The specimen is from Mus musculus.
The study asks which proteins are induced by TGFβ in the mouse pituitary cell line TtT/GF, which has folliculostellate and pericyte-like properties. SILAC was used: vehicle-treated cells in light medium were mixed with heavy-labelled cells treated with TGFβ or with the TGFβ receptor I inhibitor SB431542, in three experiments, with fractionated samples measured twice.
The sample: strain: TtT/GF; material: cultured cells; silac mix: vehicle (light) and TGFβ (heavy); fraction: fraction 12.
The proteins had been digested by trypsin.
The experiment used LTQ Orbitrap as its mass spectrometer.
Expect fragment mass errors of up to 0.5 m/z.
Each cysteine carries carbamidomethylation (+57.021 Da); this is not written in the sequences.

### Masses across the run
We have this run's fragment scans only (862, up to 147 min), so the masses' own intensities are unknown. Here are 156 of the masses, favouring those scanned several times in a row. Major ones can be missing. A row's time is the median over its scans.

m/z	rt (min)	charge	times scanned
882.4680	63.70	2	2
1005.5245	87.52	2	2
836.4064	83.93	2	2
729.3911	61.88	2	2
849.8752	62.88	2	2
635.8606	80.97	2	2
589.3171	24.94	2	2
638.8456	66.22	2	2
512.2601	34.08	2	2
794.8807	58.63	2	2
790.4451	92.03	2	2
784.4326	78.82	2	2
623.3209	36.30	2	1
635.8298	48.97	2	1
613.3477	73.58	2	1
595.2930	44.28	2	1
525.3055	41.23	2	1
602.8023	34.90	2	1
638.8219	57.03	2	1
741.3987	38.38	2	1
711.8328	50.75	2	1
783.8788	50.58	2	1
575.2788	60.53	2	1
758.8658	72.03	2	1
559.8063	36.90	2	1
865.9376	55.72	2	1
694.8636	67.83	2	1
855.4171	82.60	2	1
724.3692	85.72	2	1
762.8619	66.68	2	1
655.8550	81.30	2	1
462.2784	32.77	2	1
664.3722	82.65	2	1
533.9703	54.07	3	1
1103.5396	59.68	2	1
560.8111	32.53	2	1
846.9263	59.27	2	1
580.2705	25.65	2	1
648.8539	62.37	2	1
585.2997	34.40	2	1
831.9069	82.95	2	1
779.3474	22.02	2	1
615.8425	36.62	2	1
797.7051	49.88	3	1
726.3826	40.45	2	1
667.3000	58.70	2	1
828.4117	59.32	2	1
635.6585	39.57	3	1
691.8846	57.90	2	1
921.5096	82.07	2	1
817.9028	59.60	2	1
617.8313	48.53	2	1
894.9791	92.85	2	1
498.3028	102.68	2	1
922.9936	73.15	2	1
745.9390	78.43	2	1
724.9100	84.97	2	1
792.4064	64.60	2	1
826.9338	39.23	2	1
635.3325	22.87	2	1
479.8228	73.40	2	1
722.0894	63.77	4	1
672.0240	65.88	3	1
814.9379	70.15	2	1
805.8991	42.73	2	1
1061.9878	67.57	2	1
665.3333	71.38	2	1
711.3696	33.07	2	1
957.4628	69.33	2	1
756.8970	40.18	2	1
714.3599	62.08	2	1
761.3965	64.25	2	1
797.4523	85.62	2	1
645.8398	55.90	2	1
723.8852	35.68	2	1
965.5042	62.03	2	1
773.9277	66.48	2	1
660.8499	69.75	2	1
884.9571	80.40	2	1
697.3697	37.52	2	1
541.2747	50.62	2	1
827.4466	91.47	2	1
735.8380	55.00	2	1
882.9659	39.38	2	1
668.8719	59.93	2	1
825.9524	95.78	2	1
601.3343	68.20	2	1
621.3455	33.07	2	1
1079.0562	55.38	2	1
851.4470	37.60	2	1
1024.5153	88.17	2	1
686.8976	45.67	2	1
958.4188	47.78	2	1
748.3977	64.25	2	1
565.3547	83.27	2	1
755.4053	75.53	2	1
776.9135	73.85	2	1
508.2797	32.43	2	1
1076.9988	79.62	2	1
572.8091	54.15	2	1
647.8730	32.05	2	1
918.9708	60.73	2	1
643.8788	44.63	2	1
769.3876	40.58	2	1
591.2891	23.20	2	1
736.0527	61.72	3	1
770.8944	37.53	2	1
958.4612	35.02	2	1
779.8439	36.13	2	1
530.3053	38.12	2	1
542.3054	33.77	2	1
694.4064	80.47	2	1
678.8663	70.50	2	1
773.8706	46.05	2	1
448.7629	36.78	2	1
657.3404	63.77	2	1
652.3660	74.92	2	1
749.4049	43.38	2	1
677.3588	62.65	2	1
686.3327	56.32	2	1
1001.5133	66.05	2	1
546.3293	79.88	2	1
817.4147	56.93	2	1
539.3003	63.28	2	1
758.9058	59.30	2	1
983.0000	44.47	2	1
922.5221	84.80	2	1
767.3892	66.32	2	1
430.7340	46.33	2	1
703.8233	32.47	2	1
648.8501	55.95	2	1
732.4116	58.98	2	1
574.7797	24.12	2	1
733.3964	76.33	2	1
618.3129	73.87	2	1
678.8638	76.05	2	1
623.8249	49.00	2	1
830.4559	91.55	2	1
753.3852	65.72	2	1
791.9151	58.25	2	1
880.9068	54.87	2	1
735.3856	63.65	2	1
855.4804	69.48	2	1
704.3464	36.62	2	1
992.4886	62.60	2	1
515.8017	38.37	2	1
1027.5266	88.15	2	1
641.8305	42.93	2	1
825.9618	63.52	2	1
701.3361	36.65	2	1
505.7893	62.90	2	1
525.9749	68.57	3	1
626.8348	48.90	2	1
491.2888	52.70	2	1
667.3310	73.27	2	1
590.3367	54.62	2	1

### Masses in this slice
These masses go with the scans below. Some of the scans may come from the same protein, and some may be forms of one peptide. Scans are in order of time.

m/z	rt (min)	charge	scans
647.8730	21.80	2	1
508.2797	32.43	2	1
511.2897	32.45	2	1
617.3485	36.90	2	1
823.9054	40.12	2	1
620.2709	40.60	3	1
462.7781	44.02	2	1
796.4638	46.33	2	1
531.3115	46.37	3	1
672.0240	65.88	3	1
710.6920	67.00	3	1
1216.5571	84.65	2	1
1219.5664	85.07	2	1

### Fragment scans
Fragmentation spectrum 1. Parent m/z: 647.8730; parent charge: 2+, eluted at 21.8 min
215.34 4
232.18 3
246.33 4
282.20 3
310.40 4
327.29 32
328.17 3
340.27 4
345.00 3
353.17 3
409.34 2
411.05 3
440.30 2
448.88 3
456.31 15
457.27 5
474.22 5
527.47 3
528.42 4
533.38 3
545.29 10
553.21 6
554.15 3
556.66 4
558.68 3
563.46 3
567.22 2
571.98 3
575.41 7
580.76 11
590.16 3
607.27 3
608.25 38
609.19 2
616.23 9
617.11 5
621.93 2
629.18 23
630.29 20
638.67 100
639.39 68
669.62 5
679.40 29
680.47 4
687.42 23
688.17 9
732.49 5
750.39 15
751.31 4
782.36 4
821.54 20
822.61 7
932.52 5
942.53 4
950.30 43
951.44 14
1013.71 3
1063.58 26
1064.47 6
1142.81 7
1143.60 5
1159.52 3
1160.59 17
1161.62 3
Sequences that fit:
#1 K(+6.02)PLEAAAPGTAEK(+6.02) | 0.99
Source protein: Serpin H1 (Serpinh1, P19324)
Annotation: y_2 at 282.20; y_3 at 353.17; y_6 at 608.25; y_7 at 679.40; y_7++ at 340.27; y_8 at 750.39; y_9 at 821.54; y_10 at 950.30; y_11 at 1063.58; y_12 at 1160.59; y_12++ at 580.76; b_2 at 232.18; b_4 at 474.22; b_5 at 545.29; b_6 at 616.23; b_7 at 687.42; b_10 at 942.53; b_11 at 1013.71; y_8-H2O at 732.49; y_10-H2O at 932.52; b_3-H2O at 327.29; b_4-H2O at 456.31; b_5-NH3 at 528.42; precursor-H2O++ at 638.67; y_6 iso1 at 609.19; b_6 iso1 at 617.11; y_7 iso1 at 680.47; y_8 iso1 at 751.31; y_9 iso1 at 822.61; y_10 iso1 at 951.44; y_11 iso1 at 1064.47; y_12 iso1 at 1161.62

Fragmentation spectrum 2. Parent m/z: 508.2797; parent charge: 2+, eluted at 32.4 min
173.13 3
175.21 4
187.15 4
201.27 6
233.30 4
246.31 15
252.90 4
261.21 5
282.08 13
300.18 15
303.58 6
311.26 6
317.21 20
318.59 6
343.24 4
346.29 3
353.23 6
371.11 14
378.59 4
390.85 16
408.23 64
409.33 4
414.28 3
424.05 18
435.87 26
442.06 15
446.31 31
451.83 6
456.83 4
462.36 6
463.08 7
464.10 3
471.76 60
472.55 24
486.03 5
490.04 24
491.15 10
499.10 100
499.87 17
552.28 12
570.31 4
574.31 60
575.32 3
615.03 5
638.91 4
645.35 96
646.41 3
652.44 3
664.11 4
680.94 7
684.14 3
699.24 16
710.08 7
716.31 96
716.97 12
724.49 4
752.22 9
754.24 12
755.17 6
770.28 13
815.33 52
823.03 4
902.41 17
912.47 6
Sequences that fit:
#1 LSVAAQEAAR | 0.99
Source protein: Plectin (Plec, Q9QXS1)
Annotation: y_1 at 175.21; y_2 at 246.31; y_3 at 317.21; y_4 at 446.31; y_5 at 574.31; y_6 at 645.35; y_7 at 716.31; y_8 at 815.33; y_8++ at 408.23; y_9 at 902.41; y_9++ at 451.83; b_2 at 201.27; b_3 at 300.18; b_4 at 371.11; b_5 at 442.06; b_6 at 570.31; b_7 at 699.24; b_8 at 770.28; b_3-H2O at 282.08; b_4-H2O at 353.23; b_5-H2O at 424.05; b_6-H2O at 552.28; b_8-H2O at 752.22; a_2 at 173.13; a_4 at 343.24; precursor-H2O++ at 499.10; y_5 iso1 at 575.32; y_6 iso1 at 646.41

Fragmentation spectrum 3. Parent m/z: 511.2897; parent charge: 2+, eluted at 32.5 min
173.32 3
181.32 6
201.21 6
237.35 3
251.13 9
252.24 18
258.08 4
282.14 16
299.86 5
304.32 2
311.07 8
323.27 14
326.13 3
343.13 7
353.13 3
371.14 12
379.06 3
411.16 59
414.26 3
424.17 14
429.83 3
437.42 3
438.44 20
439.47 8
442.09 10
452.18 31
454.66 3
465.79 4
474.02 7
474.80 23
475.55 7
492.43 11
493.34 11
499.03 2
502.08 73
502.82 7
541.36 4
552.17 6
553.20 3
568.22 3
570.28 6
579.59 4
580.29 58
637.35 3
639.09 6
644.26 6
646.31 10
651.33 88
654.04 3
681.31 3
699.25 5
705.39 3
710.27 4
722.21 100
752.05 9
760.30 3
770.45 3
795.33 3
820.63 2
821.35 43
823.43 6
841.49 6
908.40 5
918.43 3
Relative to scan 2, the neutral mass is about 6.02 Da heavier. Recurring here: that scan's b_2, b_4, b_5, b_6, b_7 and b_8. Moved by the same mass: scan 2's y_2 to 252.24, y_3 to 323.27, y_4 to 452.18, y_5 to 580.29, y_6 to 651.33.
Sequences that fit:
#1 LSVAAQEAAR(+6.02) | 0.99
Source protein: Plectin (Plec, Q9QXS1)
Annotation: y_2 at 252.24; y_3 at 323.27; y_4 at 452.18; y_5 at 580.29; y_6 at 651.33; y_6++ at 326.13; y_7 at 722.21; y_8 at 821.35; y_8++ at 411.16; y_9 at 908.40; y_9++ at 454.66; b_2 at 201.21; b_4 at 371.14; b_5 at 442.09; b_6 at 570.28; b_7 at 699.25; b_8 at 770.45; b_9 at 841.49; y_7-NH3 at 705.39; b_3-H2O at 282.14; b_4-H2O at 353.13; b_5-H2O at 424.17; b_6-H2O at 552.17; b_7-H2O at 681.31; b_9-H2O at 823.43; a_4 at 343.13; precursor-H2O++ at 502.08

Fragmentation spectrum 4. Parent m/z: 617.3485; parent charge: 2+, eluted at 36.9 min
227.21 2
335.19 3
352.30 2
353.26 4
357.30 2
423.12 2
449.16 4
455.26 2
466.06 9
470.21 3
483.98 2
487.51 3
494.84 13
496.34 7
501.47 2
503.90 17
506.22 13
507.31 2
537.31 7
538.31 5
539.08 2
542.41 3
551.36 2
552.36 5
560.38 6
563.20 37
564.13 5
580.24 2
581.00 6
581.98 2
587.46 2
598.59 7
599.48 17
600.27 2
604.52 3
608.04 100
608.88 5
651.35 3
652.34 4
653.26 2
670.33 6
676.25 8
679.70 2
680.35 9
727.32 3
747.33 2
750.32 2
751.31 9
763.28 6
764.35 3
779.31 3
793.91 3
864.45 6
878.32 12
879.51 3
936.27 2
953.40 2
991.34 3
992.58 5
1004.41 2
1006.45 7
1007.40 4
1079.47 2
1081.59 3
Sequences that fit:
#1 QLQLAQEAAQK(+6.02) | 0.99
Source protein: Plectin (Plec, Q9QXS1)
Annotation: y_5 at 552.36; y_6 at 680.35; y_7 at 751.31; y_9 at 992.58; b_9 at 953.40; b_10 at 1081.59; y_3-NH3 at 335.19; b_3-NH3 at 353.26; b_5-NH3 at 537.31; a_4 at 455.26; precursor-H2O++ at 608.04

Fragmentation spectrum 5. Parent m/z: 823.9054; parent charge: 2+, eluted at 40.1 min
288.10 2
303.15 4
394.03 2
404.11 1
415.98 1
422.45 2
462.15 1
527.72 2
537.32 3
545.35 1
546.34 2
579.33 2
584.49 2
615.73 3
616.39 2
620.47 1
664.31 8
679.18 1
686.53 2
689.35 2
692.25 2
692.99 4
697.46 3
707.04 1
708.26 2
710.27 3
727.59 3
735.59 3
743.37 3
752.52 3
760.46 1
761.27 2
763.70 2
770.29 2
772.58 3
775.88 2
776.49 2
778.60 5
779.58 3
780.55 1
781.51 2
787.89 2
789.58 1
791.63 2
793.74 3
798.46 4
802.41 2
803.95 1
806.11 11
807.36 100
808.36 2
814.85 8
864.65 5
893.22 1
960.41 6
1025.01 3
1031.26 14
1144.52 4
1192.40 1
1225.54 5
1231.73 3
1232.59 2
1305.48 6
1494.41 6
Sequences that fit:
#1 ACALSIAESCR(+6.02)PGDK(+6.02) | 0.99
Source protein: Succinate dehydrogenase [ubiquinone] flavoprotein subunit, mitochondrial (Sdha, Q8K2B3)
Annotation: y_8 at 960.41; y_9 at 1031.26; y_10 at 1144.52; y_11 at 1231.73; b_3 at 303.15; b_11 at 1225.54; b_8-H2O at 798.46; b_12-NH3 at 1305.48; precursor-H2O++ at 814.85; y_11 iso1 at 1232.59

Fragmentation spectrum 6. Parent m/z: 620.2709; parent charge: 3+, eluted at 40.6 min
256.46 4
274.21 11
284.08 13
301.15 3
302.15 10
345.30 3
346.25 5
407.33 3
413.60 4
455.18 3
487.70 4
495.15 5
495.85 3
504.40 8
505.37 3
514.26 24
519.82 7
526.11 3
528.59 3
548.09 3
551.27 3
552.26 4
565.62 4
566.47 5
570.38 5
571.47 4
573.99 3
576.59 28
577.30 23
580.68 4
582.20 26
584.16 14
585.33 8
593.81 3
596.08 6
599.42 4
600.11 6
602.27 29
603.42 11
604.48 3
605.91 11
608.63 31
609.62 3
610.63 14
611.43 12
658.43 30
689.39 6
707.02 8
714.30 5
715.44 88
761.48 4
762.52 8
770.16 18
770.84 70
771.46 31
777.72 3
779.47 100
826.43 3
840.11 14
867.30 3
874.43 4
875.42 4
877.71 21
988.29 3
Sequences that fit:
#1 DWQNYYYHHQQDR(+6.02) | 0.99
Source protein: Heterogeneous nuclear ribonucleoprotein U-like protein 2 (Hnrnpul2, Q00PI9)
Annotation: y_4 at 552.26; y_5 at 689.39; y_6 at 826.43; y_9++ at 658.43; y_10++ at 715.44; y_11++ at 779.47; y_12+++ at 582.20; b_2 at 302.15; b_12++ at 840.11; b_2-H2O at 284.08; a_2 at 274.21

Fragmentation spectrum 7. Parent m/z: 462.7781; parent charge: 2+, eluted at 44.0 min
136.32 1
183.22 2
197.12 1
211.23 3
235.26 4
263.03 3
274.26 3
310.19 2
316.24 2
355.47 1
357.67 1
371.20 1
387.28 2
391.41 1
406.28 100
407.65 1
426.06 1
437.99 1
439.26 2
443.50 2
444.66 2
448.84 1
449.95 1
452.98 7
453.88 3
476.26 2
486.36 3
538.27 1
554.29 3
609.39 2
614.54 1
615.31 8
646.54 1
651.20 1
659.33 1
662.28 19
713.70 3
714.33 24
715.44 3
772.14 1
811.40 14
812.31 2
Sequences that fit:
#1 LPVEVAYK(+6.02) | 0.99
Source protein: Plectin (Plec, Q9QXS1)
Annotation: y_4 at 486.36; y_5 at 615.31; y_6 at 714.33; y_7 at 811.40; y_7++ at 406.28; b_2 at 211.23; y_6 iso1 at 715.44; y_7 iso1 at 812.31

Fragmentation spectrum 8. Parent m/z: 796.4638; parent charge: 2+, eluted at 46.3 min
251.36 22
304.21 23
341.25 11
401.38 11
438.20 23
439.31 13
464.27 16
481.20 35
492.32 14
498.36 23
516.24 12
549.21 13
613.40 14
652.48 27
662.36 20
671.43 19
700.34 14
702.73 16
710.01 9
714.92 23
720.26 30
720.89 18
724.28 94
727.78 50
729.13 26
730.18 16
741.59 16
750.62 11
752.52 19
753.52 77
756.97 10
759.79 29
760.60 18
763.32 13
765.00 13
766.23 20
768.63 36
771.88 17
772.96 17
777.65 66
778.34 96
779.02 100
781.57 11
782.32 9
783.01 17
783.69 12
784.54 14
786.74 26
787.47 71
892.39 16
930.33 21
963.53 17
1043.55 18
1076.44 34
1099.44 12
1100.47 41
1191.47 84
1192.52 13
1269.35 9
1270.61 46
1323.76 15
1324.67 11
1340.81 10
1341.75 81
Sequences that fit:
#1 HLAGLGLTEAIDK(+6.02)NK(+6.02) | 0.99
Source protein: Serpin H1 (Serpinh1, P19324)
Annotation: y_4 at 516.24; y_6 at 700.34; y_8 at 930.33; y_9 at 1043.55; y_10 at 1100.47; y_12 at 1270.61; y_13 at 1341.75; y_13++ at 671.43; y_14++ at 727.78; b_6 at 549.21; b_8 at 763.32; b_9 at 892.39; b_10 at 963.53; b_11 at 1076.44; b_12 at 1191.47; b_14++ at 720.26; b_7 or y_13-H2O++ at 662.36; precursor-H2O++ at 787.47; b_12 iso1 at 1192.52

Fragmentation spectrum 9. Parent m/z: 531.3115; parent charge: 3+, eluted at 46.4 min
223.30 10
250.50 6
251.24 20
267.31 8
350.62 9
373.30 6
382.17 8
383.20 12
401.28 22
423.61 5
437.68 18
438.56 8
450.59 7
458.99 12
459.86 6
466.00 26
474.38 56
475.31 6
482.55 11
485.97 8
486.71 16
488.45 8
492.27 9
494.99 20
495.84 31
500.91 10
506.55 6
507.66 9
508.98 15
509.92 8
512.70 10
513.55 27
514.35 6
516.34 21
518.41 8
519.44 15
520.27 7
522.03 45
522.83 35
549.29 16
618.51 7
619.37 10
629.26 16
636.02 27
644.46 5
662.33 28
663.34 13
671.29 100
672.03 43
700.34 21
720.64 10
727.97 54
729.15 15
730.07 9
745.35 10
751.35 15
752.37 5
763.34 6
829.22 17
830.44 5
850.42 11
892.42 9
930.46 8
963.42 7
Same neutral mass as scan 8, at another charge and at about the same time. Shared peaks include scan 8's b_9, b_10, b_14++, y_4, y_6, y_8, y_13++ and y_14++.
Sequences that fit:
#1 HLAGLGLTEAIDK(+6.02)NK(+6.02) | 0.99
Source protein: Serpin H1 (Serpinh1, P19324)
Annotation: y_2 at 267.31; y_3 at 401.28; y_4 at 516.34; y_5 at 629.26; y_6 at 700.34; y_8 at 930.46; y_8++ at 466.00; y_9++ at 522.03; y_12++ at 636.02; y_13++ at 671.29; y_14++ at 727.97; b_2 at 251.24; b_5 at 492.27; b_6 at 549.29; b_7 at 662.33; b_8 at 763.34; b_8++ at 382.17; b_9 at 892.42; b_10 at 963.42; b_10++ at 482.55; b_14++ at 720.64; y_3-H2O at 383.20; b_8-H2O at 745.35; b_8-H2O++ at 373.30; b_9-H2O++ at 437.68

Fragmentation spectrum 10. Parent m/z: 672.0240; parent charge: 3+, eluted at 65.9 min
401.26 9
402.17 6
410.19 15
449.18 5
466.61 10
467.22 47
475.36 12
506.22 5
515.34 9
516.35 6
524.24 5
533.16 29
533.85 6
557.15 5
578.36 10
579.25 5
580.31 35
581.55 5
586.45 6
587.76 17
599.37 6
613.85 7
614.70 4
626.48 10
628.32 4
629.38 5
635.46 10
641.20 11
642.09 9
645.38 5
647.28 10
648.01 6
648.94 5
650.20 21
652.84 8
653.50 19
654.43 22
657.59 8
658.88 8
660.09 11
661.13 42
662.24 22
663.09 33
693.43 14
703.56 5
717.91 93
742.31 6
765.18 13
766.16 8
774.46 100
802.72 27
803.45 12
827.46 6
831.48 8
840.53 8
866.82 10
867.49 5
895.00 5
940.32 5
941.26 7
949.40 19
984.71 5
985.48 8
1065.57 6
Sequences that fit:
#1 R(+6.02)PTEICADPQFIIGGATR(+6.02) | 0.99
Source protein: Calpain-2 catalytic subunit (Capn2, O08529)
Annotation: y_4 at 410.19; y_5 at 467.22; y_6 at 580.31; y_7 at 693.43; y_8 at 840.53; y_10 at 1065.57; y_10++ at 533.16; y_12++ at 626.48; y_15++ at 827.46; b_8 at 949.40; b_8++ at 475.36; b_10++ at 587.76; b_11++ at 661.13; b_12++ at 717.91; b_13++ at 774.46; b_15++ at 831.48; b_16++ at 866.82; y_5-H2O at 449.18

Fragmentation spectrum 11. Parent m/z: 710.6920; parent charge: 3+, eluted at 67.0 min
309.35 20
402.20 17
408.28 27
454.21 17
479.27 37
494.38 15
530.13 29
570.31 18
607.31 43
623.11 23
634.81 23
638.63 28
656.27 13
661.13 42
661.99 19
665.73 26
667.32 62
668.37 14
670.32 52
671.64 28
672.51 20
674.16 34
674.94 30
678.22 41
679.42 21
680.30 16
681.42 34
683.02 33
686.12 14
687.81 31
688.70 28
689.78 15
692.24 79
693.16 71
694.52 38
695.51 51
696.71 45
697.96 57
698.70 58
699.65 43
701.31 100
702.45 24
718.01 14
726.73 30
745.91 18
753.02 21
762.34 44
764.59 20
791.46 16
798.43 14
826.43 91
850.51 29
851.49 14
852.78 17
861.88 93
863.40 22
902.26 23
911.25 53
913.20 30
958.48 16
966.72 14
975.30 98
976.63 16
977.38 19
Sequences that fit: none found

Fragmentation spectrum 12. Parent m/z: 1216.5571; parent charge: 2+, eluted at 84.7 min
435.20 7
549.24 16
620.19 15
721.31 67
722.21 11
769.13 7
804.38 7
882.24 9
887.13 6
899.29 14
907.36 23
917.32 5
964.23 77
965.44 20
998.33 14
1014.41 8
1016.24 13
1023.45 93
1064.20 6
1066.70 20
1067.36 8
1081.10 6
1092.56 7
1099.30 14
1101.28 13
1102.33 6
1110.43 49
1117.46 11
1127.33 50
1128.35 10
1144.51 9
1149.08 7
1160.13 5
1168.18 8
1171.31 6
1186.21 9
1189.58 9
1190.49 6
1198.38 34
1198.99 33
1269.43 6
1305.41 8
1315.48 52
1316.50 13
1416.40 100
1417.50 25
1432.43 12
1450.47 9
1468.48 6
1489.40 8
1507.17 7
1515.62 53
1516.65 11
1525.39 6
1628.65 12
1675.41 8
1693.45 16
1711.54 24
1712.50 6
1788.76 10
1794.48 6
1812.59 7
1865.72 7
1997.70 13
Sequences that fit:
#1 LVSSPCCIVTSTYGWTANMER | 0.99
Source protein: Heat shock protein HSP 90-beta (Hsp90ab1, P11499)
Annotation: y_3 at 435.20; y_4 at 549.24; y_5 at 620.19; y_6 at 721.31; y_7 at 907.36; y_8 at 964.23; y_9 at 1127.33; y_11 at 1315.48; y_12 at 1416.40; y_13 at 1515.62; y_14 at 1628.65; y_15 at 1788.76; y_17++ at 1023.45; y_18++ at 1066.70; y_19++ at 1110.43; y_20++ at 1160.13; b_7 at 804.38; b_8 at 917.32; b_9 at 1016.24; b_10 at 1117.46; b_12 at 1305.41; b_13 at 1468.48; b_14 at 1525.39; b_15 at 1711.54; b_16 at 1812.59; b_18 at 1997.70; y_17-H2O++ at 1014.41; b_8-H2O at 899.29; b_9-H2O at 998.33; b_10-H2O at 1099.30; b_13-H2O at 1450.47; b_17-H2O at 1865.72; y_6 iso1 at 722.21; y_9 iso1 at 1128.35; y_11 iso1 at 1316.50; y_12 iso1 at 1417.50; y_13 iso1 at 1516.65; b_15 iso1 at 1712.50

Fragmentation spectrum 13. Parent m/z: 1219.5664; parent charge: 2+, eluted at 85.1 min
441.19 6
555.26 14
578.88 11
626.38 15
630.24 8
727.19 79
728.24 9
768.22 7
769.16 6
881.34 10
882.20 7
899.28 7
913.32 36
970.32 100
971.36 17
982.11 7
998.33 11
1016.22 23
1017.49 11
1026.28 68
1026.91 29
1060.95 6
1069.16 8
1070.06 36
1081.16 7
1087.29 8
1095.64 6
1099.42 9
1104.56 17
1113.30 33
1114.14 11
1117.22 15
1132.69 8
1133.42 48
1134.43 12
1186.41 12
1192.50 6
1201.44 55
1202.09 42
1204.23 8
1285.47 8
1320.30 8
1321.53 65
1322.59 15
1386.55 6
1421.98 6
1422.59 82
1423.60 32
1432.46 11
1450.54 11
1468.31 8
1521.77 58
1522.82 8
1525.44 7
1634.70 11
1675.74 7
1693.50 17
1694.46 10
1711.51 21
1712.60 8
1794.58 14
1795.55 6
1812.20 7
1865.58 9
Against scan 12, the neutral mass is about 6.02 Da heavier. Shared peaks include scan 12's b_9, b_10, b_14 and b_15. Shifted by that mass: scan 12's y_3 to 441.19, y_4 to 555.26, y_6 to 727.19, y_7 to 913.32, y_8 to 970.32.
Sequences that fit:
#1 LVSSPCCIVTSTYGWTANMER(+6.02) | 0.99
Source protein: Heat shock protein HSP 90-beta (Hsp90ab1, P11499)
Annotation: y_3 at 441.19; y_4 at 555.26; y_6 at 727.19; y_7 at 913.32; y_8 at 970.32; y_9 at 1133.42; y_11 at 1321.53; y_12 at 1422.59; y_13 at 1521.77; y_14 at 1634.70; y_15 at 1794.58; y_17++ at 1026.28; y_18++ at 1070.06; y_19++ at 1113.30; b_9 at 1016.22; b_10 at 1117.22; b_11 at 1204.23; b_14 at 1525.44; b_15 at 1711.51; y_17-H2O++ at 1017.49; y_18-H2O++ at 1060.95; y_19-H2O++ at 1104.56; b_8-H2O at 899.28; b_9-H2O at 998.33; b_10-H2O at 1099.42; b_11-H2O at 1186.41; b_13-H2O at 1450.54; b_15-H2O at 1693.50; b_17-H2O at 1865.58; y_5 or b_6-H2O at 626.38; y_6 iso1 at 728.24; y_8 iso1 at 971.36; y_9 iso1 at 1134.43; y_11 iso1 at 1322.59; y_12 iso1 at 1423.60; y_13 iso1 at 1522.82; b_15-H2O iso1 at 1694.46; b_15 iso1 at 1712.60; y_15 iso1 at 1795.55

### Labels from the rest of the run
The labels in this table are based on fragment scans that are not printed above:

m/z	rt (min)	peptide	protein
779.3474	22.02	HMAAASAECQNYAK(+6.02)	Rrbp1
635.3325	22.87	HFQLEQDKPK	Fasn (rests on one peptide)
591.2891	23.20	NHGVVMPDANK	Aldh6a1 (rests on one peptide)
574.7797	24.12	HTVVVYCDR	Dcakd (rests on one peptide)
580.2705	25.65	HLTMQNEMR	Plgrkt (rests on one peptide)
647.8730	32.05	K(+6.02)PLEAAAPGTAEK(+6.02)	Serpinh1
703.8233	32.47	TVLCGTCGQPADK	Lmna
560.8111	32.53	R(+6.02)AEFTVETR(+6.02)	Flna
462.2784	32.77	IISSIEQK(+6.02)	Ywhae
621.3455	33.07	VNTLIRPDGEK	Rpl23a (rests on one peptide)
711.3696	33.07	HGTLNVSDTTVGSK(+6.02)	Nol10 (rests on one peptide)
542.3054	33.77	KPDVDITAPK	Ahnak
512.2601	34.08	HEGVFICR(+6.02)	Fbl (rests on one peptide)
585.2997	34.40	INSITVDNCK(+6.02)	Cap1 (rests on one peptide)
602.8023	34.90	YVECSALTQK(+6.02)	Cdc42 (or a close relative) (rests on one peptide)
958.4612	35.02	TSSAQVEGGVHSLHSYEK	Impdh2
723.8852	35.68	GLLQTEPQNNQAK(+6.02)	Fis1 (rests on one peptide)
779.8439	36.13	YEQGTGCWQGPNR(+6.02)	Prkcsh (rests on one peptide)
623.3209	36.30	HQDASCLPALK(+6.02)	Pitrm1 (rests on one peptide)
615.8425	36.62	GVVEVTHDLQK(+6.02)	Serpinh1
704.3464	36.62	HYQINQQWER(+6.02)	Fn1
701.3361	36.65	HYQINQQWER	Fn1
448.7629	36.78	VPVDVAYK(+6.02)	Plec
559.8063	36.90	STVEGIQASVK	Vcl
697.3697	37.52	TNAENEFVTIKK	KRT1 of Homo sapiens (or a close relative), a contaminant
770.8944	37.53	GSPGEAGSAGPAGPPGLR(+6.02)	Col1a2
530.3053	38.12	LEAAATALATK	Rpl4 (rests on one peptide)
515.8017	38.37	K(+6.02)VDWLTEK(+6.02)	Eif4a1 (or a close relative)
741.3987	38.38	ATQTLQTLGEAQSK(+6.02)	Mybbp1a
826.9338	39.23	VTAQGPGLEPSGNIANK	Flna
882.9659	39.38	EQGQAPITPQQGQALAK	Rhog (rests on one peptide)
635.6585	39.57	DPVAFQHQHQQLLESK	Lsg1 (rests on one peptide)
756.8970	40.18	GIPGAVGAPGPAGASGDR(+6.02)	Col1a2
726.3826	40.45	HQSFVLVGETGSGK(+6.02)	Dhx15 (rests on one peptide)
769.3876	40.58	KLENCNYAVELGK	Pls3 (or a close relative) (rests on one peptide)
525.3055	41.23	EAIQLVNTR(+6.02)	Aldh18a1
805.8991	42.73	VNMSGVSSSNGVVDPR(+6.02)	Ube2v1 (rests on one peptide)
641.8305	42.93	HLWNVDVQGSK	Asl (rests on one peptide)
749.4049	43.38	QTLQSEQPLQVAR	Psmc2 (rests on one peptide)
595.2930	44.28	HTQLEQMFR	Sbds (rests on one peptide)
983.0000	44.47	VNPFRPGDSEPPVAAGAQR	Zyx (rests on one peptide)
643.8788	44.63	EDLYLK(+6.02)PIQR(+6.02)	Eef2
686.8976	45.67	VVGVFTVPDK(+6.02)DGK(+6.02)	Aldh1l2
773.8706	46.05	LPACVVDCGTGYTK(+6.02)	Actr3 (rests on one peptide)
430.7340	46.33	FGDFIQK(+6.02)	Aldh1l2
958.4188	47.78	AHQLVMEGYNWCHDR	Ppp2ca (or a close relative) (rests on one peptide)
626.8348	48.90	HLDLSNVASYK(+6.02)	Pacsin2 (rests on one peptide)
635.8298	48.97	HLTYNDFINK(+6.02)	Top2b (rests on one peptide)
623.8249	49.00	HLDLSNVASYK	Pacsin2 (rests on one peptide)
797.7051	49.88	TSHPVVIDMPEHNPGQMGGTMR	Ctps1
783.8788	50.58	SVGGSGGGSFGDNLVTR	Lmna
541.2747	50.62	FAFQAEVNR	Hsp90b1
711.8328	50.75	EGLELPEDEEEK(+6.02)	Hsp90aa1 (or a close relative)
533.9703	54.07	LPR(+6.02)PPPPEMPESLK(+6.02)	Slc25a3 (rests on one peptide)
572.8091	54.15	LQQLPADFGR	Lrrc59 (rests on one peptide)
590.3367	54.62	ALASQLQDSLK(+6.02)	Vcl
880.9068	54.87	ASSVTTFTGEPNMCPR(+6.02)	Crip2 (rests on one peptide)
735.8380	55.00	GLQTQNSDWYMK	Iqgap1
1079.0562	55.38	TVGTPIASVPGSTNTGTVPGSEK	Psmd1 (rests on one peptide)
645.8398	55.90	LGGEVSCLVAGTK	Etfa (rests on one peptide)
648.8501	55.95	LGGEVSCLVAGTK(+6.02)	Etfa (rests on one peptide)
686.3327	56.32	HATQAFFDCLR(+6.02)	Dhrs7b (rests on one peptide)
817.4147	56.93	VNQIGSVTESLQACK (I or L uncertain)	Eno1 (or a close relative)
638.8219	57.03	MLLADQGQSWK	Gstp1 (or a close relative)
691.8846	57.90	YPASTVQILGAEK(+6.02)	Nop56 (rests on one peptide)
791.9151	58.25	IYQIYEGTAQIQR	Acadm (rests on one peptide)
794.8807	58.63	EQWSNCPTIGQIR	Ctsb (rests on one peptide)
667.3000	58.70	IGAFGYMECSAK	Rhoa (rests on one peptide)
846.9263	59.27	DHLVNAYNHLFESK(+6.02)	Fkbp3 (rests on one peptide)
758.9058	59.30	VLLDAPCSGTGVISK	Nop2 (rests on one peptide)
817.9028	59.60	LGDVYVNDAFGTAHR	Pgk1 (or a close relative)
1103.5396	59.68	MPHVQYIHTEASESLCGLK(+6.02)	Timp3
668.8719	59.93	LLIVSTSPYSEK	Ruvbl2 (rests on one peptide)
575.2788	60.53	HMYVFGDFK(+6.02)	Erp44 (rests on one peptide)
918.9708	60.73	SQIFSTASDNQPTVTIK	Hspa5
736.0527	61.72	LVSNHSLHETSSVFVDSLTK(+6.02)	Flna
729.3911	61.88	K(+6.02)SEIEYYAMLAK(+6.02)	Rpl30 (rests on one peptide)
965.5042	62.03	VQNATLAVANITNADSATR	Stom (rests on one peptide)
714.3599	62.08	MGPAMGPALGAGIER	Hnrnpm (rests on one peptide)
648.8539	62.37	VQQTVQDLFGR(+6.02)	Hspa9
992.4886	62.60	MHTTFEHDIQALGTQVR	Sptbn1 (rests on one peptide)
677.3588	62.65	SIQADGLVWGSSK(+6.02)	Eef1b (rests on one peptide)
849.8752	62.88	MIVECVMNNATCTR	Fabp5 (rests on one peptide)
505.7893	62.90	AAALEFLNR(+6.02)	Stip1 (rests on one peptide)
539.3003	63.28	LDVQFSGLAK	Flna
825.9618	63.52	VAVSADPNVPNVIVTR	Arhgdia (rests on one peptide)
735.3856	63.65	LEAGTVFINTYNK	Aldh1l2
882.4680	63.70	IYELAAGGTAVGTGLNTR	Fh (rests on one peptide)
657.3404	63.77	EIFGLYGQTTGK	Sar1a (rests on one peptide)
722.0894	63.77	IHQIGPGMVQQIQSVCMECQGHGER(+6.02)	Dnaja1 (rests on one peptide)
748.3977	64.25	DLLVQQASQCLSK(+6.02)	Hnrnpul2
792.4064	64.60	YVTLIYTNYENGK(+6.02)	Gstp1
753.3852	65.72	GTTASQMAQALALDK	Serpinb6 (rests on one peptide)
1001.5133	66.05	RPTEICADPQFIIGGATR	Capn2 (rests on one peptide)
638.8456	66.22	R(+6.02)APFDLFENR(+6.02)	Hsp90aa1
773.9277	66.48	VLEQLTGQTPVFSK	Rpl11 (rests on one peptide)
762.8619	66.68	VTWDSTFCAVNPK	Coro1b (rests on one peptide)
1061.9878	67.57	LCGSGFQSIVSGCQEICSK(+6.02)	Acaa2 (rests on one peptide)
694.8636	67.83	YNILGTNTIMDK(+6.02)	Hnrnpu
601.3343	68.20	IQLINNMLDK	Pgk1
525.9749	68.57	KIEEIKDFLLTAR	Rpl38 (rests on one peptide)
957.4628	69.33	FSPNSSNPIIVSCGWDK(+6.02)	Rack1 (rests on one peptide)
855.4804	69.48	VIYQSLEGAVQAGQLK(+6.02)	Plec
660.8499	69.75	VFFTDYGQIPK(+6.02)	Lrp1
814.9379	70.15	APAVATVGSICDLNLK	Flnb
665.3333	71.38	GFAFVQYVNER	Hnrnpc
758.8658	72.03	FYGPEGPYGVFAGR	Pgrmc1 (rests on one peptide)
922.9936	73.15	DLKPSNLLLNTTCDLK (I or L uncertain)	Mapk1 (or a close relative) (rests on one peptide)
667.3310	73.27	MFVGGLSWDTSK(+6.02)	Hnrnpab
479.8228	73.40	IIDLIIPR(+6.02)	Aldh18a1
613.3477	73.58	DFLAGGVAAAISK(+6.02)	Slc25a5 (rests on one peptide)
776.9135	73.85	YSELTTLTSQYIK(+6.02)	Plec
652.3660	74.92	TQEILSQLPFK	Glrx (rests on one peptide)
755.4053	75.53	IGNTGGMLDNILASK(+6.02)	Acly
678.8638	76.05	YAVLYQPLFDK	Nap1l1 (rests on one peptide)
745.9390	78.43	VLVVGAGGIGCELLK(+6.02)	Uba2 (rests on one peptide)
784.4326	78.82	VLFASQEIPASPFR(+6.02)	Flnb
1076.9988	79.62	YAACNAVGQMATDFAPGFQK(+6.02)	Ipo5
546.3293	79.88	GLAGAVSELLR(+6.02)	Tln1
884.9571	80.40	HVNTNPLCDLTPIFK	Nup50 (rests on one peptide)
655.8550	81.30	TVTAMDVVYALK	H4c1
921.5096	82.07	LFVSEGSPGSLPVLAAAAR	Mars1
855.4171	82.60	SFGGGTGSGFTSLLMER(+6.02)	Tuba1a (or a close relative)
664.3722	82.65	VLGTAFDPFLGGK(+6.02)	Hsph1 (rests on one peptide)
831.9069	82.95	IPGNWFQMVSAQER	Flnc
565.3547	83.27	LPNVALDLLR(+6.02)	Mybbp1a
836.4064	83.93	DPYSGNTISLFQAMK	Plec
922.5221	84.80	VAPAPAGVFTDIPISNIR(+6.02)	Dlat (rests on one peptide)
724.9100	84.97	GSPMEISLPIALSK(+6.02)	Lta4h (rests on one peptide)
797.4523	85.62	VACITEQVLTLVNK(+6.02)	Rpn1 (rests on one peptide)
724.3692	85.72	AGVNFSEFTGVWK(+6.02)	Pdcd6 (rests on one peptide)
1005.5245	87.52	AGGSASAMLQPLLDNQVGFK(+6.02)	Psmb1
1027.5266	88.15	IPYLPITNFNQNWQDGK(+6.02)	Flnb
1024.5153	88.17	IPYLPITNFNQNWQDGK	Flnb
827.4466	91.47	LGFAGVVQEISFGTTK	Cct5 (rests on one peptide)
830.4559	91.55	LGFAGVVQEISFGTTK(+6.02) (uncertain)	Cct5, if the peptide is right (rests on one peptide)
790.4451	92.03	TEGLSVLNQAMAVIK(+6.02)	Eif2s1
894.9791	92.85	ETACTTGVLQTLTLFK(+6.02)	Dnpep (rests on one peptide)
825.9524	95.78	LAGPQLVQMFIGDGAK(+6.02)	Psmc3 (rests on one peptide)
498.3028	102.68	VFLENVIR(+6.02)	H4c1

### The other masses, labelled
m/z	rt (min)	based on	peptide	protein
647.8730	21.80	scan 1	K(+6.02)PLEAAAPGTAEK(+6.02)	Serpinh1
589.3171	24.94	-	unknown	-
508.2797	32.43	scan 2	LSVAAQEAAR	Plec
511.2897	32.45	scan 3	LSVAAQEAAR(+6.02)	Plec
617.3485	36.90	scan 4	QLQLAQEAAQK(+6.02)	Plec
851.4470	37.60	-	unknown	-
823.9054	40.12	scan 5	ACALSIAESCR(+6.02)PGDK(+6.02)	Sdha
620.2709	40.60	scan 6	DWQNYYYHHQQDR(+6.02)	Hnrnpul2
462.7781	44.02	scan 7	LPVEVAYK(+6.02)	Plec
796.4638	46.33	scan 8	HLAGLGLTEAIDK(+6.02)NK(+6.02)	Serpinh1
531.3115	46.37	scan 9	HLAGLGLTEAIDK(+6.02)NK(+6.02)	Serpinh1
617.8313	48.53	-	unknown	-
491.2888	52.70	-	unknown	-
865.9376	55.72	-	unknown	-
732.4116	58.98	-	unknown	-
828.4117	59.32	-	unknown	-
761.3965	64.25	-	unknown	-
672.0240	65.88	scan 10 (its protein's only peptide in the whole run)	R(+6.02)PTEICADPQFIIGGATR(+6.02)	Capn2 (rests on one peptide)
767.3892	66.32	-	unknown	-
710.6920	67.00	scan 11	unknown	-
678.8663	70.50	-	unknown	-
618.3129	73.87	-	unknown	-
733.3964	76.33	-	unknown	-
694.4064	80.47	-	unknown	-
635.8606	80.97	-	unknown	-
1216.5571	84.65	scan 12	LVSSPCCIVTSTYGWTANMER	Hsp90ab1
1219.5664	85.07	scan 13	LVSSPCCIVTSTYGWTANMER(+6.02)	Hsp90ab1

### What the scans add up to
- Scans 1, 8 and 9: 2 peptides of Serpin H1 (Serpinh1, P19324). These scans cover residues 22-34 and 319-333 of its 417 residues.
- Scans 2, 3, 4 and 7: 3 peptides of Plectin (Plec, Q9QXS1). These scans cover residues 2180-2190, 2428-2437 and 4205-4212 of its 4691 residues.